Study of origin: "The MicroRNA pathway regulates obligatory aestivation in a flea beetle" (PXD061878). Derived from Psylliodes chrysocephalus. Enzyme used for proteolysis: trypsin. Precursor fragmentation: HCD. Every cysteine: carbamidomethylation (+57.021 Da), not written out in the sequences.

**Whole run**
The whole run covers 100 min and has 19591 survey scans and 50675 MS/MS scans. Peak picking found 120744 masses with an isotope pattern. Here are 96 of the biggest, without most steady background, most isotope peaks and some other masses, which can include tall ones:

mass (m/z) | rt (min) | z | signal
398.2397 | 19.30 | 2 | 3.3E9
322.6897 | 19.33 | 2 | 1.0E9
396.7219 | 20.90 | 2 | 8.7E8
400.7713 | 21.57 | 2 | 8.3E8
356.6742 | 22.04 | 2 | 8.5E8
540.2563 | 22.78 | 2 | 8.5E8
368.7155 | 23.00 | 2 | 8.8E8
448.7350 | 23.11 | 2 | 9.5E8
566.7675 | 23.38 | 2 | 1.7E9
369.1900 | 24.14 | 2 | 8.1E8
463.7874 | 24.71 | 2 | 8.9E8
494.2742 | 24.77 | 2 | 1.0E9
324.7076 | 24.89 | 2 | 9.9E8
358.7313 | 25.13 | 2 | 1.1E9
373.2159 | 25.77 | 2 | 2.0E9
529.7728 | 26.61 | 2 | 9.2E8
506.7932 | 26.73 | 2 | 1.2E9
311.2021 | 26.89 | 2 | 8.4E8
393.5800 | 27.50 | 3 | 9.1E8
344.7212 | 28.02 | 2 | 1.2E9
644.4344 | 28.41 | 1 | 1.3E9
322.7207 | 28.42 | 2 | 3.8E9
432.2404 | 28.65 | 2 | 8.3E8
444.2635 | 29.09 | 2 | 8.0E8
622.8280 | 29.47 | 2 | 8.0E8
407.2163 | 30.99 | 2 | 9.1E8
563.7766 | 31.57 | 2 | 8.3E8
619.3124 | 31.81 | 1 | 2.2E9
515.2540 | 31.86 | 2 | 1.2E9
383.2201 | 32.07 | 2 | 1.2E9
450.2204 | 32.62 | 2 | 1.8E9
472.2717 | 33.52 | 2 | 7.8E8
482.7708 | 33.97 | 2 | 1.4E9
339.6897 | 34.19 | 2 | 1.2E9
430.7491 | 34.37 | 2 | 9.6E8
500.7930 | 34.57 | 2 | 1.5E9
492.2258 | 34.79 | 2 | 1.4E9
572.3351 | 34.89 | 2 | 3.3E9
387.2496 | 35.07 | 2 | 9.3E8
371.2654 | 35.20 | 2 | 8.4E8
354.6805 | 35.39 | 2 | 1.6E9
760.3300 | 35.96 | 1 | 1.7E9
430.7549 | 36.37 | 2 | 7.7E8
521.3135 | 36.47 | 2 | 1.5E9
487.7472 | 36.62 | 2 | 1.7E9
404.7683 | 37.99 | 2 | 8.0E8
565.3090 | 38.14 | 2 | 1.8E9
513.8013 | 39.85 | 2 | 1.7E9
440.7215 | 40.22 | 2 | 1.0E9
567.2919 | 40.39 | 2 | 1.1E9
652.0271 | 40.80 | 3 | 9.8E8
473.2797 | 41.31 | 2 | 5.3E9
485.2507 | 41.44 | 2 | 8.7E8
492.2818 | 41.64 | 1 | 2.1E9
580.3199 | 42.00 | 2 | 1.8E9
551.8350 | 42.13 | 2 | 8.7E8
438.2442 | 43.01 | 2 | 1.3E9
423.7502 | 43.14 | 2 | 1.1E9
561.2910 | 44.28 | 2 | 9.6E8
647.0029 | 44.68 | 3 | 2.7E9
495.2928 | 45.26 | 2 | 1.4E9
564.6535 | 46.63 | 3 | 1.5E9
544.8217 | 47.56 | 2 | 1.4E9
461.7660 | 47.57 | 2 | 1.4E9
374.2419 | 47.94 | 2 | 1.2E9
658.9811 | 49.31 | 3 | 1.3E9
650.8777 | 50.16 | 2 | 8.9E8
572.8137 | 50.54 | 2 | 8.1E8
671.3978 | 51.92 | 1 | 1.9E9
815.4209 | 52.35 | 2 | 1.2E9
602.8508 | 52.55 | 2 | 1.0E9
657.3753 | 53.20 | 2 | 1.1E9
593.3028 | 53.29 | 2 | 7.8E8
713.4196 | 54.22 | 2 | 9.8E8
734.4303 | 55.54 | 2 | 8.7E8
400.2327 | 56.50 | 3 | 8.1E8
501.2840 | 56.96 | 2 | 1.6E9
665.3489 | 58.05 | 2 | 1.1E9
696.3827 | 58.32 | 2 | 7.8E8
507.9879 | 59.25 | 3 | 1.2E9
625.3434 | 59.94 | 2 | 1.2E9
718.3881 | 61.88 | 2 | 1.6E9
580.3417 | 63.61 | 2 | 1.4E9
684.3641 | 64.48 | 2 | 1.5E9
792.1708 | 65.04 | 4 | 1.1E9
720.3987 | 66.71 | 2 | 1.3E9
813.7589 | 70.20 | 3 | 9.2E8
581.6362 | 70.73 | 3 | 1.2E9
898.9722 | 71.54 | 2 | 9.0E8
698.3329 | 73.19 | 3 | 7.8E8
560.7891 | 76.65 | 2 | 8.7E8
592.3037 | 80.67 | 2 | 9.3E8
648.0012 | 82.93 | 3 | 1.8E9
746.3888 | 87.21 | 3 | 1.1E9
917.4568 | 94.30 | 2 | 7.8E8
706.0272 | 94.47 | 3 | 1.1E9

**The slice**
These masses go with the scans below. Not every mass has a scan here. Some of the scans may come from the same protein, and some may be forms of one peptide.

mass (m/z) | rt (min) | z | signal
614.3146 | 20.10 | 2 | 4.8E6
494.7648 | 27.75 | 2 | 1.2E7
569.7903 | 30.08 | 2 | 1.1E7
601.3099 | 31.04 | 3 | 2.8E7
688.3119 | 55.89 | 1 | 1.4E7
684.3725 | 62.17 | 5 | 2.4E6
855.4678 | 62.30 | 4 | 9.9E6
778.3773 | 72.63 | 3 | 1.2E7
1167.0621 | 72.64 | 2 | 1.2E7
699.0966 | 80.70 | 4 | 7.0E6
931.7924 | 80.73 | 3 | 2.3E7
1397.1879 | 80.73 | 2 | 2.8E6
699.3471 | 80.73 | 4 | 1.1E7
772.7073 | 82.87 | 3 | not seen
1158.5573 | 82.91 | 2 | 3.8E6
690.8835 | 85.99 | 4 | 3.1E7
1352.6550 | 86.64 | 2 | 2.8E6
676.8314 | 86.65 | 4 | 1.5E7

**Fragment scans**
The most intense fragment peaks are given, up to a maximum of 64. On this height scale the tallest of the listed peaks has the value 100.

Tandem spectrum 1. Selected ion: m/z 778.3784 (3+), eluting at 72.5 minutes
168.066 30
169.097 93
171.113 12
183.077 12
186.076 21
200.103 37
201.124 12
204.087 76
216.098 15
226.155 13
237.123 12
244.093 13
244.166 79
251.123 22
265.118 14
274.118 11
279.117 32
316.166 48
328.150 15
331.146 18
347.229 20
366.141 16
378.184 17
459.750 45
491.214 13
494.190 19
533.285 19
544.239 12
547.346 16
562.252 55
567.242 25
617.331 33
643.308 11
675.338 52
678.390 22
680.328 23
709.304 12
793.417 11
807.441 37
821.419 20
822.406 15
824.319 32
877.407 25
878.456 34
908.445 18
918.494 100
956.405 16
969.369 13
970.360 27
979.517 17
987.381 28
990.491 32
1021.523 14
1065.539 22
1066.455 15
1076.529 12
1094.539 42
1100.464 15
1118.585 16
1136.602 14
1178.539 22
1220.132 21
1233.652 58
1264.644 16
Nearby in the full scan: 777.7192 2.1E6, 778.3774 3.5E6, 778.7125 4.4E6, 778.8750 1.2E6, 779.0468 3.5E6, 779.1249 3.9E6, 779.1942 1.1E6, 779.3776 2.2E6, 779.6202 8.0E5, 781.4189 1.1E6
Suggested sequence: AQMYNTDYIPAFPTEYAIPK
P(correct): 0.99
From: Malic enzyme (PSYICH_LOCUS2304, A0A9P0CJJ4)
Marked peaks: 918.494 y8; 244.166 y2; 1233.652 y11; 562.252 PTEYA internal; 675.338 PTEYAI internal; 316.166 PAF internal; 459.750 y8^2; 200.103 b2; 617.331 y11^2; 824.319 b7; 987.381 b8; 970.360 b8-NH3; 533.285 y9^2; 494.190 YNTD internal; 331.146 b3; 1118.585 y10-H2O; 328.150 PTE internal; 1100.464 b9; 1136.602 y10; 491.214 PTEY internal; 969.369 b8-H2O; 226.155 y2-H2O; 709.304 b6; 183.077 b2-NH3; 643.308 PAFPTE internal

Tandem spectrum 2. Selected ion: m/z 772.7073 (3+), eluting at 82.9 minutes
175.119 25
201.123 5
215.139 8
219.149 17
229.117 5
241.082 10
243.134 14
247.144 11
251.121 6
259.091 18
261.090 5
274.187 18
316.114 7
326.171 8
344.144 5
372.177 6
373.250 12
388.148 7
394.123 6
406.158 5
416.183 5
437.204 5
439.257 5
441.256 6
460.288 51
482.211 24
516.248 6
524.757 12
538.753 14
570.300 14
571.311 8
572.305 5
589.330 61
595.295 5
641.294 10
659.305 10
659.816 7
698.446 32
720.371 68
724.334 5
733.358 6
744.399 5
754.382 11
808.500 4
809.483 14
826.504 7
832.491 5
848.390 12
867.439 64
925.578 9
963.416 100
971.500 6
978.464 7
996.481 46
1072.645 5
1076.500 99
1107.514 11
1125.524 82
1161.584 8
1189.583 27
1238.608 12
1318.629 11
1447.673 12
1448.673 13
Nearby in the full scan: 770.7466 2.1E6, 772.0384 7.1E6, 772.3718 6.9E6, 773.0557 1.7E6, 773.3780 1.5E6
Suggested sequence: VRGQEYDDLIEEFMESVVR with an M+2 precursor
P(correct): 0.99
From: Malic enzyme (PSYICH_LOCUS2304, A0A9P0CJJ4)
Marked peaks: 963.416 b8; 1076.500 b9; 1125.524 y9; 720.371 y6; 867.439 y7; 589.330 y5; 460.288 y4; 996.481 y8; 1189.583 b10; 175.119 y1; 482.211 b8^2; 274.187 y2; 259.091 EE internal; 538.753 b9^2; 570.300 b5; 243.134 IE internal; 1448.673 b12 M+1; 1447.673 b12; 1238.608 y10; 848.390 b7; 1107.514 y9-H2O; 1318.629 b11; 241.082 EE-H2O internal; 215.139 IE-CO internal; 1161.584 a10; 978.464 y8-H2O; 388.148 EEF-H2O internal; 659.816 b11^2; 372.177 IEE internal; 733.358 b6; 394.123 YDD internal; 441.256 b4; 416.183 b7-NH3^2; 572.305 y5-NH3; 261.090 ME internal; 595.295 b10^2; 344.144 DDL internal; 229.117 DL internal; 724.334 b12^2; 406.158 EEF internal; 201.123 DL-CO internal

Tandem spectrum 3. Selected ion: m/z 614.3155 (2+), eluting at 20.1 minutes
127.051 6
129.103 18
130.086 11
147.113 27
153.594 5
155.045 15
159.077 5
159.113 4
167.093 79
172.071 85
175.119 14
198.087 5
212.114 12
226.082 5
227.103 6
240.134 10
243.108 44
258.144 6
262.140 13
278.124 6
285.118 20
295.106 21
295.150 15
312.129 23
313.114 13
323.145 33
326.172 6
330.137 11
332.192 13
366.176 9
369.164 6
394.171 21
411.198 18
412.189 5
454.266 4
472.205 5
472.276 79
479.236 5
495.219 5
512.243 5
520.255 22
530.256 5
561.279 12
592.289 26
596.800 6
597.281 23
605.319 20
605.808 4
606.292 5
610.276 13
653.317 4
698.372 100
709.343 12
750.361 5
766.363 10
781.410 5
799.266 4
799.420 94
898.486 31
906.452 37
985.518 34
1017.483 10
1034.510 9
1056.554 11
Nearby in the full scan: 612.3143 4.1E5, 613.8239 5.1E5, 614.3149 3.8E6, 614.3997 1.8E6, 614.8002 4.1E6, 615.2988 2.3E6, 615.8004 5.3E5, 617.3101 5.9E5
Suggested sequence: GNASVTPEPIDK
P(correct): 0.99
From: Malic enzyme (PSYICH_LOCUS2304, A0A9P0CJJ4)
Marked peaks: 698.372 y6; 799.420 y7; 172.071 b2; 472.276 y4; 243.108 b3; 985.518 y9; 898.486 y8; 147.113 y1; 312.129 b4-H2O; 129.103 y1-H2O; 411.198 b5-H2O; 155.045 b2-NH3; 262.140 y2; 313.114 b4-NH3; 130.086 y1-NH3; 1056.554 y10; 330.137 b4; 240.134 ASV-H2O internal; 227.103 PE internal; 326.172 PID internal; 258.144 ASV internal; 530.256 b6; 781.410 y7-H2O; 226.082 b3-NH3; 512.243 b6-H2O; 159.077 AS internal; 454.266 y4-H2O

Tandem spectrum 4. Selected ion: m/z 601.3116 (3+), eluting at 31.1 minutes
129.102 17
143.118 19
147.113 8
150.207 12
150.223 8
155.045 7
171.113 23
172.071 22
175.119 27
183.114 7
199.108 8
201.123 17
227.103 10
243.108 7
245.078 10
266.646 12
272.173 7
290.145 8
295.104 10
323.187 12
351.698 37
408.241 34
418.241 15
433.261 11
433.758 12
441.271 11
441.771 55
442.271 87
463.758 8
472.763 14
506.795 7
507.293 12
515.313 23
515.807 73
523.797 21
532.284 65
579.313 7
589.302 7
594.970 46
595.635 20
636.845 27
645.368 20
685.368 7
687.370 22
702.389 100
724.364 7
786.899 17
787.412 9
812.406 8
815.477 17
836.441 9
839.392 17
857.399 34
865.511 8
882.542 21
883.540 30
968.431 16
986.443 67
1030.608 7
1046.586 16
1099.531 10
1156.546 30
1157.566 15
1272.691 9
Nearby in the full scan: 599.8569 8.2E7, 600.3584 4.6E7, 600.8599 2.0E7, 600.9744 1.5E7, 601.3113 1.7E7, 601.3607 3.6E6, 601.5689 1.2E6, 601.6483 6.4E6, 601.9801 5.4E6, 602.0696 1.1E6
Suggested sequence: EVDRLEDELGINKDR with an M+1 precursor
P(correct): 0.90
From: Tropomyosin (PSYICH_LOCUS13360, A0A9P0GL25)
Marked peaks: 702.389 y6; 986.443 b8; 532.284 y4; 594.970 precursor-H2O^3; 351.698 y6^2; 408.241 y7^2; 857.399 b7; 1156.546 b10; 175.119 y1; 171.113 LG internal; 645.368 y5; 143.118 LG-CO internal; 201.123 a2; 786.899 y13^2; 815.477 y7; 839.392 b7-H2O; 968.431 b8-H2O; 418.241 y3; 472.763 y8^2; 266.646 y4^2; 323.187 y5^2; 245.078 ED internal; 1099.531 b9; 836.441 y14^2; 290.145 y2; 463.758 y8-H2O^2; 724.364 b6-H2O; 685.368 y6-NH3

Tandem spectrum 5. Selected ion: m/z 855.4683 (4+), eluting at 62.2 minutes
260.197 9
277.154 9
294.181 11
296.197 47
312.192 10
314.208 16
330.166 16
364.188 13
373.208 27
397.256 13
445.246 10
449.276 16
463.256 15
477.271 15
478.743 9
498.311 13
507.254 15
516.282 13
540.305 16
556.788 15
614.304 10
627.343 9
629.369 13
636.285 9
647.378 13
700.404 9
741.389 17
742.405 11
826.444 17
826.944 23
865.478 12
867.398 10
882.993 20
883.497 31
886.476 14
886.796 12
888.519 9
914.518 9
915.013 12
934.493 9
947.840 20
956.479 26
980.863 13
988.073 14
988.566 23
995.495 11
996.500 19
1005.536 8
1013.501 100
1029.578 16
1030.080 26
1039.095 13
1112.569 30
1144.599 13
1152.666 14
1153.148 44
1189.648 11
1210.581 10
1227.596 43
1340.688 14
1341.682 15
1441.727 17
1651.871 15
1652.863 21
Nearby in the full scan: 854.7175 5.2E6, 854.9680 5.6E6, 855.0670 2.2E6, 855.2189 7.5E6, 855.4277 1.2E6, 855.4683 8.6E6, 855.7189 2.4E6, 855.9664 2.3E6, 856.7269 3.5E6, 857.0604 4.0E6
Suggested sequence: LSLYVALAGIKPHQ(deam)CLPITIDVGTNNETHLK with an M+2 precursor
P(correct): 0.50
Other possibilities: LSLYVALAGIKPHQCLPITIDVGTNNETHLK with an M+3 precursor, probability 0.40
From: Malic enzyme (PSYICH_LOCUS2304, A0A9P0CJJ4)
Marked peaks (best match): 1013.501 y9; 296.197 b3-H2O; 1153.148 b21^2; 1227.596 y11; 883.497 b16^2; 1112.569 y10; 956.479 y8; 1030.080 b19-H2O^2; 826.944 b15^2; 988.566 b18^2; 1652.863 b15; 882.993 y16^2; 947.840 y26^3; 996.500 y9-H2O M+1; 826.444 y15^2; 1441.727 y13; 741.389 y6; 330.166 TID internal; 449.276 a4; 314.208 b3; 540.305 PITID internal; 477.271 b4; 507.254 y9^2; 463.256 SLYV internal; 1651.871 y15; 556.788 y10^2; 1341.682 y12 M+1; 886.476 y24^3; 1340.688 y12; 1039.095 b19^2; 629.369 b6-H2O; 364.188 SLY internal; 647.378 b6; 397.256 y3; 498.311 y4; 980.863 y27^3; 995.495 y9-H2O; 294.181 PIT-H2O internal; 614.304 y11^2; 1210.581 y11-NH3; 312.192 PIT internal; 888.519 b9; 260.197 y2; 277.154 LY internal; 627.343 y5; 478.743 y8^2

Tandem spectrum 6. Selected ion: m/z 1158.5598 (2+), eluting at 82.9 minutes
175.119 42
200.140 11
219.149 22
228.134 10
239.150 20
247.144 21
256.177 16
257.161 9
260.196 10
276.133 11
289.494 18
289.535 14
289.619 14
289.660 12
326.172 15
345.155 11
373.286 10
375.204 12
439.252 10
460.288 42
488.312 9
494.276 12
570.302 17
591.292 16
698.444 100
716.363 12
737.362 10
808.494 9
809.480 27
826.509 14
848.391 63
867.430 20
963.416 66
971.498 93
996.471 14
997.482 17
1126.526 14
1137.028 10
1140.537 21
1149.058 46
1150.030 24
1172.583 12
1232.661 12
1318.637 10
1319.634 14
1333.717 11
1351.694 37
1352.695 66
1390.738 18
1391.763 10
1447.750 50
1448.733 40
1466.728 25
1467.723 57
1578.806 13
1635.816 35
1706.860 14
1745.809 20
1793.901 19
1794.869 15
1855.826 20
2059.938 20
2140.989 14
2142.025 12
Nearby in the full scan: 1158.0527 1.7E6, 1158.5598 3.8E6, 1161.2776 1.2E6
Suggested sequence: VRGQEYDDLIEEFMESVVR with an M+2 precursor
P(correct): 0.90
From: Malic enzyme (PSYICH_LOCUS2304, A0A9P0CJJ4)
Marked peaks: 1352.695 y11 M+1; 963.416 b8; 848.391 b7; 1467.723 y12 M+1; 175.119 y1; 460.288 y4; 1351.694 y11; 1466.728 y12; 239.150 b2-NH3; 1855.826 y15-H2O; 570.302 b5; 256.177 b2; 1319.634 b11 M+1; 1318.637 b11; 257.161 y2-NH3

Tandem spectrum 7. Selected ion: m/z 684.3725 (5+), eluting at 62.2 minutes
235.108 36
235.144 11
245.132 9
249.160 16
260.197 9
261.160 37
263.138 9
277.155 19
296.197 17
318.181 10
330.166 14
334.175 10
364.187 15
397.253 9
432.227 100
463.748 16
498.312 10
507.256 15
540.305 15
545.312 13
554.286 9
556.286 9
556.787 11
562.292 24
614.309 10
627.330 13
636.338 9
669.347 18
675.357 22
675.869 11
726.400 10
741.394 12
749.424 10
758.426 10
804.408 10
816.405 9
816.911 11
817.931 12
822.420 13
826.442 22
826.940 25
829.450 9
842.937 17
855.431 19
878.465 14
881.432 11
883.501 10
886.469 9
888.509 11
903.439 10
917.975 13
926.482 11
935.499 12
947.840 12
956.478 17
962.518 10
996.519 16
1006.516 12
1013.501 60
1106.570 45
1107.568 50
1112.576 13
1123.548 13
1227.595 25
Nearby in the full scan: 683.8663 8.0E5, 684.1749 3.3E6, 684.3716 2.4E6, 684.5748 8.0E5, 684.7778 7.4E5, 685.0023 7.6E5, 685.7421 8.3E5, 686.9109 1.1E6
Suggested sequence: LSLYVALAGIKPHQ(deam)CLPITIDVGTNNETHLK with an M+1 precursor
P(correct): 0.80
Other possibilities: LSLYVALAGIKPHQCLPITIDVGTNNETHLK with an M+2 precursor, probability 0.05
From: Malic enzyme (PSYICH_LOCUS2304, A0A9P0CJJ4)
Marked peaks (best match): 1013.501 y9; 826.940 b15^2; 1227.595 y11; 826.442 y15^2; 855.431 y7; 956.478 y8; 296.197 b3-H2O; 364.187 SLY internal; 540.305 PITID internal; 507.256 y9^2; 330.166 TID internal; 1112.576 y10; 817.931 b15-H2O^2; 741.394 y6; 947.840 y26^3; 556.787 y10^2; 888.509 b9; 883.501 b16^2; 498.312 y4; 334.175 YVA internal; 614.309 y11^2; 886.469 y24^3; 397.253 y3; 260.197 y2

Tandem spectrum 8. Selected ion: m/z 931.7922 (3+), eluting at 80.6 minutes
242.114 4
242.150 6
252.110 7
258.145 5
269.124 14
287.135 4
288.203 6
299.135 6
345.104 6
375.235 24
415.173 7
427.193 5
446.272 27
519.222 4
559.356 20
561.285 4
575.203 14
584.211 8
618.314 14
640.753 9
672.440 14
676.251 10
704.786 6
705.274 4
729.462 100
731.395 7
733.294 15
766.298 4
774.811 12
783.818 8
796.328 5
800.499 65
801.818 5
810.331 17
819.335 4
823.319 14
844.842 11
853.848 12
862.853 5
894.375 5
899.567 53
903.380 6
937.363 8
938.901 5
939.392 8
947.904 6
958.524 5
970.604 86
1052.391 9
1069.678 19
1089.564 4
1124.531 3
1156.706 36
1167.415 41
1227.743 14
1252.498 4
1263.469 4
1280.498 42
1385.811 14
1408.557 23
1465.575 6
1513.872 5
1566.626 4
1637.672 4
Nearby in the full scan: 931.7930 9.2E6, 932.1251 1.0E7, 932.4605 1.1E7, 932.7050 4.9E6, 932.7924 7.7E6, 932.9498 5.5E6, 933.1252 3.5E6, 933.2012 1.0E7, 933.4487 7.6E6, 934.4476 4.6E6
Suggested sequence: HNYCTFNDDIQGTASVAVAGLLASLR
P(correct): 0.99
From: Malic enzyme (PSYICH_LOCUS2304, A0A9P0CJJ4)
Marked peaks: 729.462 y7; 970.604 y10; 800.499 y8; 899.567 y9; 1280.498 b10; 1167.415 b9; 1156.706 y12; 446.272 y4; 375.235 y3; 1408.557 b11; 559.356 y5; 1069.678 y11; 810.331 b14-H2O^2; 733.294 b12^2; 575.203 b4; 1385.811 y15; 823.319 b6; 1227.743 y13; 269.124 QGT-H2O internal; 672.440 y6; 853.848 b15-H2O^2; 774.811 b13-H2O^2; 676.251 b5; 640.753 b10^2; 1052.391 b8; 783.818 b13^2; 937.363 b7; 584.211 b9^2; 939.392 b17-NH3^2; 252.110 b2; 415.173 b3; 903.380 b16-H2O^2; 704.786 b11^2; 345.104 NDD internal; 947.904 b17^2; 288.203 y2; 242.150 IQ internal; 1465.575 b12; 1513.872 y16; 258.145 ASV internal; 938.901 b17-H2O^2; 862.853 b15^2; 1263.469 b10-NH3; 819.335 b14^2; 287.135 QGT internal; 1637.672 b14; 1252.498 a10; 1566.626 b13

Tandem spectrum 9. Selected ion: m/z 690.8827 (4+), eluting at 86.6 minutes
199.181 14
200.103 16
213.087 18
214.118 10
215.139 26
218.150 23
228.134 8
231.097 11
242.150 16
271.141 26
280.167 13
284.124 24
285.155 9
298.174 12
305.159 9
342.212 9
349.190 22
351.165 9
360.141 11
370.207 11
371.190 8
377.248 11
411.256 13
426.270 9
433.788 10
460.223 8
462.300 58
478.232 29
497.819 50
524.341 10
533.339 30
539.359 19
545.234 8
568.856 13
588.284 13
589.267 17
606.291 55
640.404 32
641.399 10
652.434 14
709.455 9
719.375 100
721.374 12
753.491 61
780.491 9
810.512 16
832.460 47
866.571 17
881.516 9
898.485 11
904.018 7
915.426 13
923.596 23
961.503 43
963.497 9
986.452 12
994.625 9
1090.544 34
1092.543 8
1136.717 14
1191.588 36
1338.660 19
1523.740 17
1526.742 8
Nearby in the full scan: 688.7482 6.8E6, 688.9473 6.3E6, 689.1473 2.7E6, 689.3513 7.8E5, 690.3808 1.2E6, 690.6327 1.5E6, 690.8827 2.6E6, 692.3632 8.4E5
Suggested sequence: TIKPSILIGAAAVGGAFTEEIIQEMAK with an M+2 precursor
P(correct): 0.99
From: Malic enzyme (PSYICH_LOCUS2304, A0A9P0CJJ4)
Marked peaks: 719.375 y6; 753.491 b7; 462.300 b9^2; 606.291 y5; 497.819 b10^2; 832.460 y7; 961.503 y8; 1191.588 y10; 1090.544 y9; 640.404 b6; 533.339 b11^2; 478.232 y4; 215.139 b2; 271.141 GAAA internal; 923.596 b9; 218.150 y2; 349.190 y3; 1338.660 y11; 213.087 TE-H2O internal; 589.267 y5-NH3; 866.571 b8; 1523.740 y14; 242.150 IQ internal; 200.103 GAA internal; 568.856 b12^2; 280.167 PSI-H2O internal; 588.284 y5-H2O; 298.174 PSI internal; 377.248 b7^2; 360.141 TEE internal; 231.097 TE internal; 524.341 PSILI internal; 433.788 b8^2; 214.118 AAA internal; 426.270 IKPS internal; 994.625 b10; 285.155 AVGG internal; 228.134 AVG internal; 460.223 y4-H2O; 371.190 IQE internal

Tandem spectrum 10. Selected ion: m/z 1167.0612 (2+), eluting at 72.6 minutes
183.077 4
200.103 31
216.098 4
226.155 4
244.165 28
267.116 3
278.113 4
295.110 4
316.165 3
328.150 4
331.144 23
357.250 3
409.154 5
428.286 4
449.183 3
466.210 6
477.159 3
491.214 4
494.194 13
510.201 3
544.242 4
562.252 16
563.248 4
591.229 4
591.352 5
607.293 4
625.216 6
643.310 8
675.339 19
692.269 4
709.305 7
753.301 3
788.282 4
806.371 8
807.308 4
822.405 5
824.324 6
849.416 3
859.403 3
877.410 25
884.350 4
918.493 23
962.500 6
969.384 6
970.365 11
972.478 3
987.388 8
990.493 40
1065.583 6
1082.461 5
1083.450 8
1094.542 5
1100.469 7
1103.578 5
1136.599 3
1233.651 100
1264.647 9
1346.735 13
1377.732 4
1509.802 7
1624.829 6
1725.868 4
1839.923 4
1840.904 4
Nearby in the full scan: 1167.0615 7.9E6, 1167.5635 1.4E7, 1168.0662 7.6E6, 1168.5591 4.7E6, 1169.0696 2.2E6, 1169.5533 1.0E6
Same neutral mass as scan 1, at another charge and at about the same time. Recurring here: that scan's b3, b7, b8, b9, y2, y8, y10 and y11.
Suggested sequence: AQMYNTDYIPAFPTEYAIPK
P(correct): 0.99
From: Malic enzyme (PSYICH_LOCUS2304, A0A9P0CJJ4)
Marked peaks: 1233.651 y11; 200.103 b2; 244.165 y2; 331.144 b3; 918.493 y8; 675.339 PTEYAI internal; 562.252 PTEYA internal; 1346.735 y12; 970.365 b8-NH3; 643.310 PAFPTE internal; 1083.450 b9-NH3; 987.388 b8; 1509.802 y13; 1100.469 b9; 969.384 b8-H2O; 824.324 b7; 1624.829 y14; 409.154 MYN internal; 591.352 y5; 1082.461 b9-H2O; 278.113 YN internal; 692.269 b6-NH3; 491.214 PTEY internal; 183.077 b2-NH3; 1839.923 y16; 1725.868 y15; 226.155 y2-H2O; 328.150 PTE internal; 591.229 b5-NH3; 216.098 NT internal; 295.110 MY internal; 428.286 y4; 267.116 MY-CO internal; 357.250 y3; 510.201 MYNT internal; 1136.599 y10; 316.165 PAF internal

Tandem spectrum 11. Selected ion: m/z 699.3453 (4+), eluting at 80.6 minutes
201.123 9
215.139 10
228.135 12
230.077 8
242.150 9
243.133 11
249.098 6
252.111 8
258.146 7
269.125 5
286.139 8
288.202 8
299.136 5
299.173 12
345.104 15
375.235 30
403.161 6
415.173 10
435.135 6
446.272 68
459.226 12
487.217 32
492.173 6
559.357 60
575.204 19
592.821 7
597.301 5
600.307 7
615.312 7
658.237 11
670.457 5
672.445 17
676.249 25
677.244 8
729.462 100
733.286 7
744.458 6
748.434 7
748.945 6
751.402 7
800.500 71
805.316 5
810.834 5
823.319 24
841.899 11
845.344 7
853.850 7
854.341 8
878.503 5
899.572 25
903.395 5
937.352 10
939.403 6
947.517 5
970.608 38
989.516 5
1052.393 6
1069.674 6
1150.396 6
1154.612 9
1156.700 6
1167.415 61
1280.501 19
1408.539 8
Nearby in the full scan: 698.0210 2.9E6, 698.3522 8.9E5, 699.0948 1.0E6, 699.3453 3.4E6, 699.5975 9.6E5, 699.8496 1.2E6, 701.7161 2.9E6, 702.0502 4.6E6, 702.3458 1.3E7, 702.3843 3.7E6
Suggested sequence: HNYCTFNDDIQGTASVAVAGLLASLR with an M+1 precursor
P(correct): 0.98
From: Malic enzyme (PSYICH_LOCUS2304, A0A9P0CJJ4)
Marked peaks: 729.462 y7; 800.500 y8; 446.272 y4; 1167.415 b9; 559.357 y5; 970.608 y10; 375.235 y3; 899.572 y9; 676.249 b5; 823.319 b6; 1280.501 b10; 575.204 b4; 672.445 y6; 345.104 NDD internal; 228.135 VAG internal; 299.173 IQG internal; 658.237 b5-H2O; 415.173 b3; 937.352 b7; 242.150 IQ internal; 201.123 SL internal; 230.077 ND internal; 288.202 y2; 854.341 b15-NH3^2; 252.111 b2; 733.286 b12^2; 748.434 y16-H2O^2; 853.850 b15-H2O^2; 258.146 ASV internal; 1150.396 b9-NH3; 1069.674 y11; 403.161 b6-H2O^2; 1156.700 y12; 1052.393 b8; 939.403 b17-NH3^2; 492.173 FNDD internal; 810.834 b14-NH3^2; 805.316 b6-H2O

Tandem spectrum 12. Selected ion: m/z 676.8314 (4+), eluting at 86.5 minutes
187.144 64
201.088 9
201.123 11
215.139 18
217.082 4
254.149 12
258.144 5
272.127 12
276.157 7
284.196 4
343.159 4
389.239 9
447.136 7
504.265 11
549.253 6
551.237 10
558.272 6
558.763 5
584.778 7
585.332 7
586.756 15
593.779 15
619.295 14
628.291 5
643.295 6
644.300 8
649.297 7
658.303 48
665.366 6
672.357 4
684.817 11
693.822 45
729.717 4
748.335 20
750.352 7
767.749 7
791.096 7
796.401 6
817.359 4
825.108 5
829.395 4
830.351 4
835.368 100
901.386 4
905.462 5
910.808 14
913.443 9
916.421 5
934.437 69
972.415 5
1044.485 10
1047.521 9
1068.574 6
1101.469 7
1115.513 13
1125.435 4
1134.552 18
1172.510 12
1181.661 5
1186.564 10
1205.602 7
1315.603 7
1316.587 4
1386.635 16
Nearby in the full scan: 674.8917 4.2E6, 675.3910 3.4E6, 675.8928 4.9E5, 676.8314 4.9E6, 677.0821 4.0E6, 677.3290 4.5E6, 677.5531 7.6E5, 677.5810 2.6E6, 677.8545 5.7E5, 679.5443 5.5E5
Suggested sequence: TIGEDHFLMAAEALASLVSEDDLEK
P(correct): 0.99
From: Malic enzyme (PSYICH_LOCUS2304, A0A9P0CJJ4)
Marked peaks: 835.368 y7; 934.437 y8; 187.144 a2; 658.303 b12^2; 693.822 b13^2; 748.335 y6; 1134.552 y10; 215.139 b2; 1386.635 b13; 593.779 b11^2; 619.295 y5; 1115.513 b10; 254.149 b3-H2O; 201.123 SL internal; 684.817 b13-H2O^2; 504.265 y4; 1186.564 b11; 1044.485 b9; 1047.521 y9; 201.088 AE internal; 913.443 b8; 389.239 y3; 750.352 b14^2; 649.297 b12-H2O^2; 1205.602 y11; 1315.603 b12; 276.157 y2; 584.778 b11-H2O^2; 447.136 SEDD internal; 558.272 b10^2; 549.253 b10-H2O^2; 916.421 y8-H2O; 258.144 y2-H2O; 829.395 b16^2; 343.159 AAEA internal; 817.359 y7-H2O; 217.082 SE internal

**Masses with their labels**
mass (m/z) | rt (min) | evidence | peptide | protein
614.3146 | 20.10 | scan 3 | GNASVTPEPIDK | Malic enzyme (A0A9P0CJJ4)
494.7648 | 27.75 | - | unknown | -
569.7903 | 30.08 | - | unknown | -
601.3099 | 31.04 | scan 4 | EVDRLEDELGINKDR with an M+1 precursor | Tropomyosin (A0A9P0GL25)
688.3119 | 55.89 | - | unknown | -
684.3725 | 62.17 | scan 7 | LSLYVALAGIKPHQ(deam)CLPITIDVGTNNETHLK with an M+1 precursor (uncertain) | Malic enzyme (A0A9P0CJJ4)
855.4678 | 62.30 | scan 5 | LSLYVALAGIKPHQ(deam)CLPITIDVGTNNETHLK with an M+2 precursor (uncertain) | Malic enzyme (A0A9P0CJJ4)
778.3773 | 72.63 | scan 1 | AQMYNTDYIPAFPTEYAIPK | Malic enzyme (A0A9P0CJJ4)
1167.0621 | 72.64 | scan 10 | AQMYNTDYIPAFPTEYAIPK | Malic enzyme (A0A9P0CJJ4)
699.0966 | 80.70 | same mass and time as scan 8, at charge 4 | HNYCTFNDDIQGTASVAVAGLLASLR | Malic enzyme (A0A9P0CJJ4)
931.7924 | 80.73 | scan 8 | HNYCTFNDDIQGTASVAVAGLLASLR | Malic enzyme (A0A9P0CJJ4)
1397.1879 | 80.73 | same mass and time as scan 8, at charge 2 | HNYCTFNDDIQGTASVAVAGLLASLR | Malic enzyme (A0A9P0CJJ4)
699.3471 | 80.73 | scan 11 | HNYCTFNDDIQGTASVAVAGLLASLR with an M+1 precursor | Malic enzyme (A0A9P0CJJ4)
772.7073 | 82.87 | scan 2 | VRGQEYDDLIEEFMESVVR with an M+2 precursor | Malic enzyme (A0A9P0CJJ4)
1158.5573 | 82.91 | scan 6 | VRGQEYDDLIEEFMESVVR with an M+2 precursor | Malic enzyme (A0A9P0CJJ4)
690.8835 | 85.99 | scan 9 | TIKPSILIGAAAVGGAFTEEIIQEMAK with an M+2 precursor | Malic enzyme (A0A9P0CJJ4)
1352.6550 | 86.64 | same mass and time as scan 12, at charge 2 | TIGEDHFLMAAEALASLVSEDDLEK | Malic enzyme (A0A9P0CJJ4)
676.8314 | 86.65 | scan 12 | TIGEDHFLMAAEALASLVSEDDLEK | Malic enzyme (A0A9P0CJJ4)

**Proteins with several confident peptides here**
- Scans 1, 2, 3, 5, 6, 7, 8, 9, 10, 11 and 12: 7 peptides of Malic enzyme (PSYICH_LOCUS2304, A0A9P0CJJ4). These scans cover residues 244-274, 286-304, 331-356, 442-468, 543-567, 596-607 and 613-632 of its 633 residues.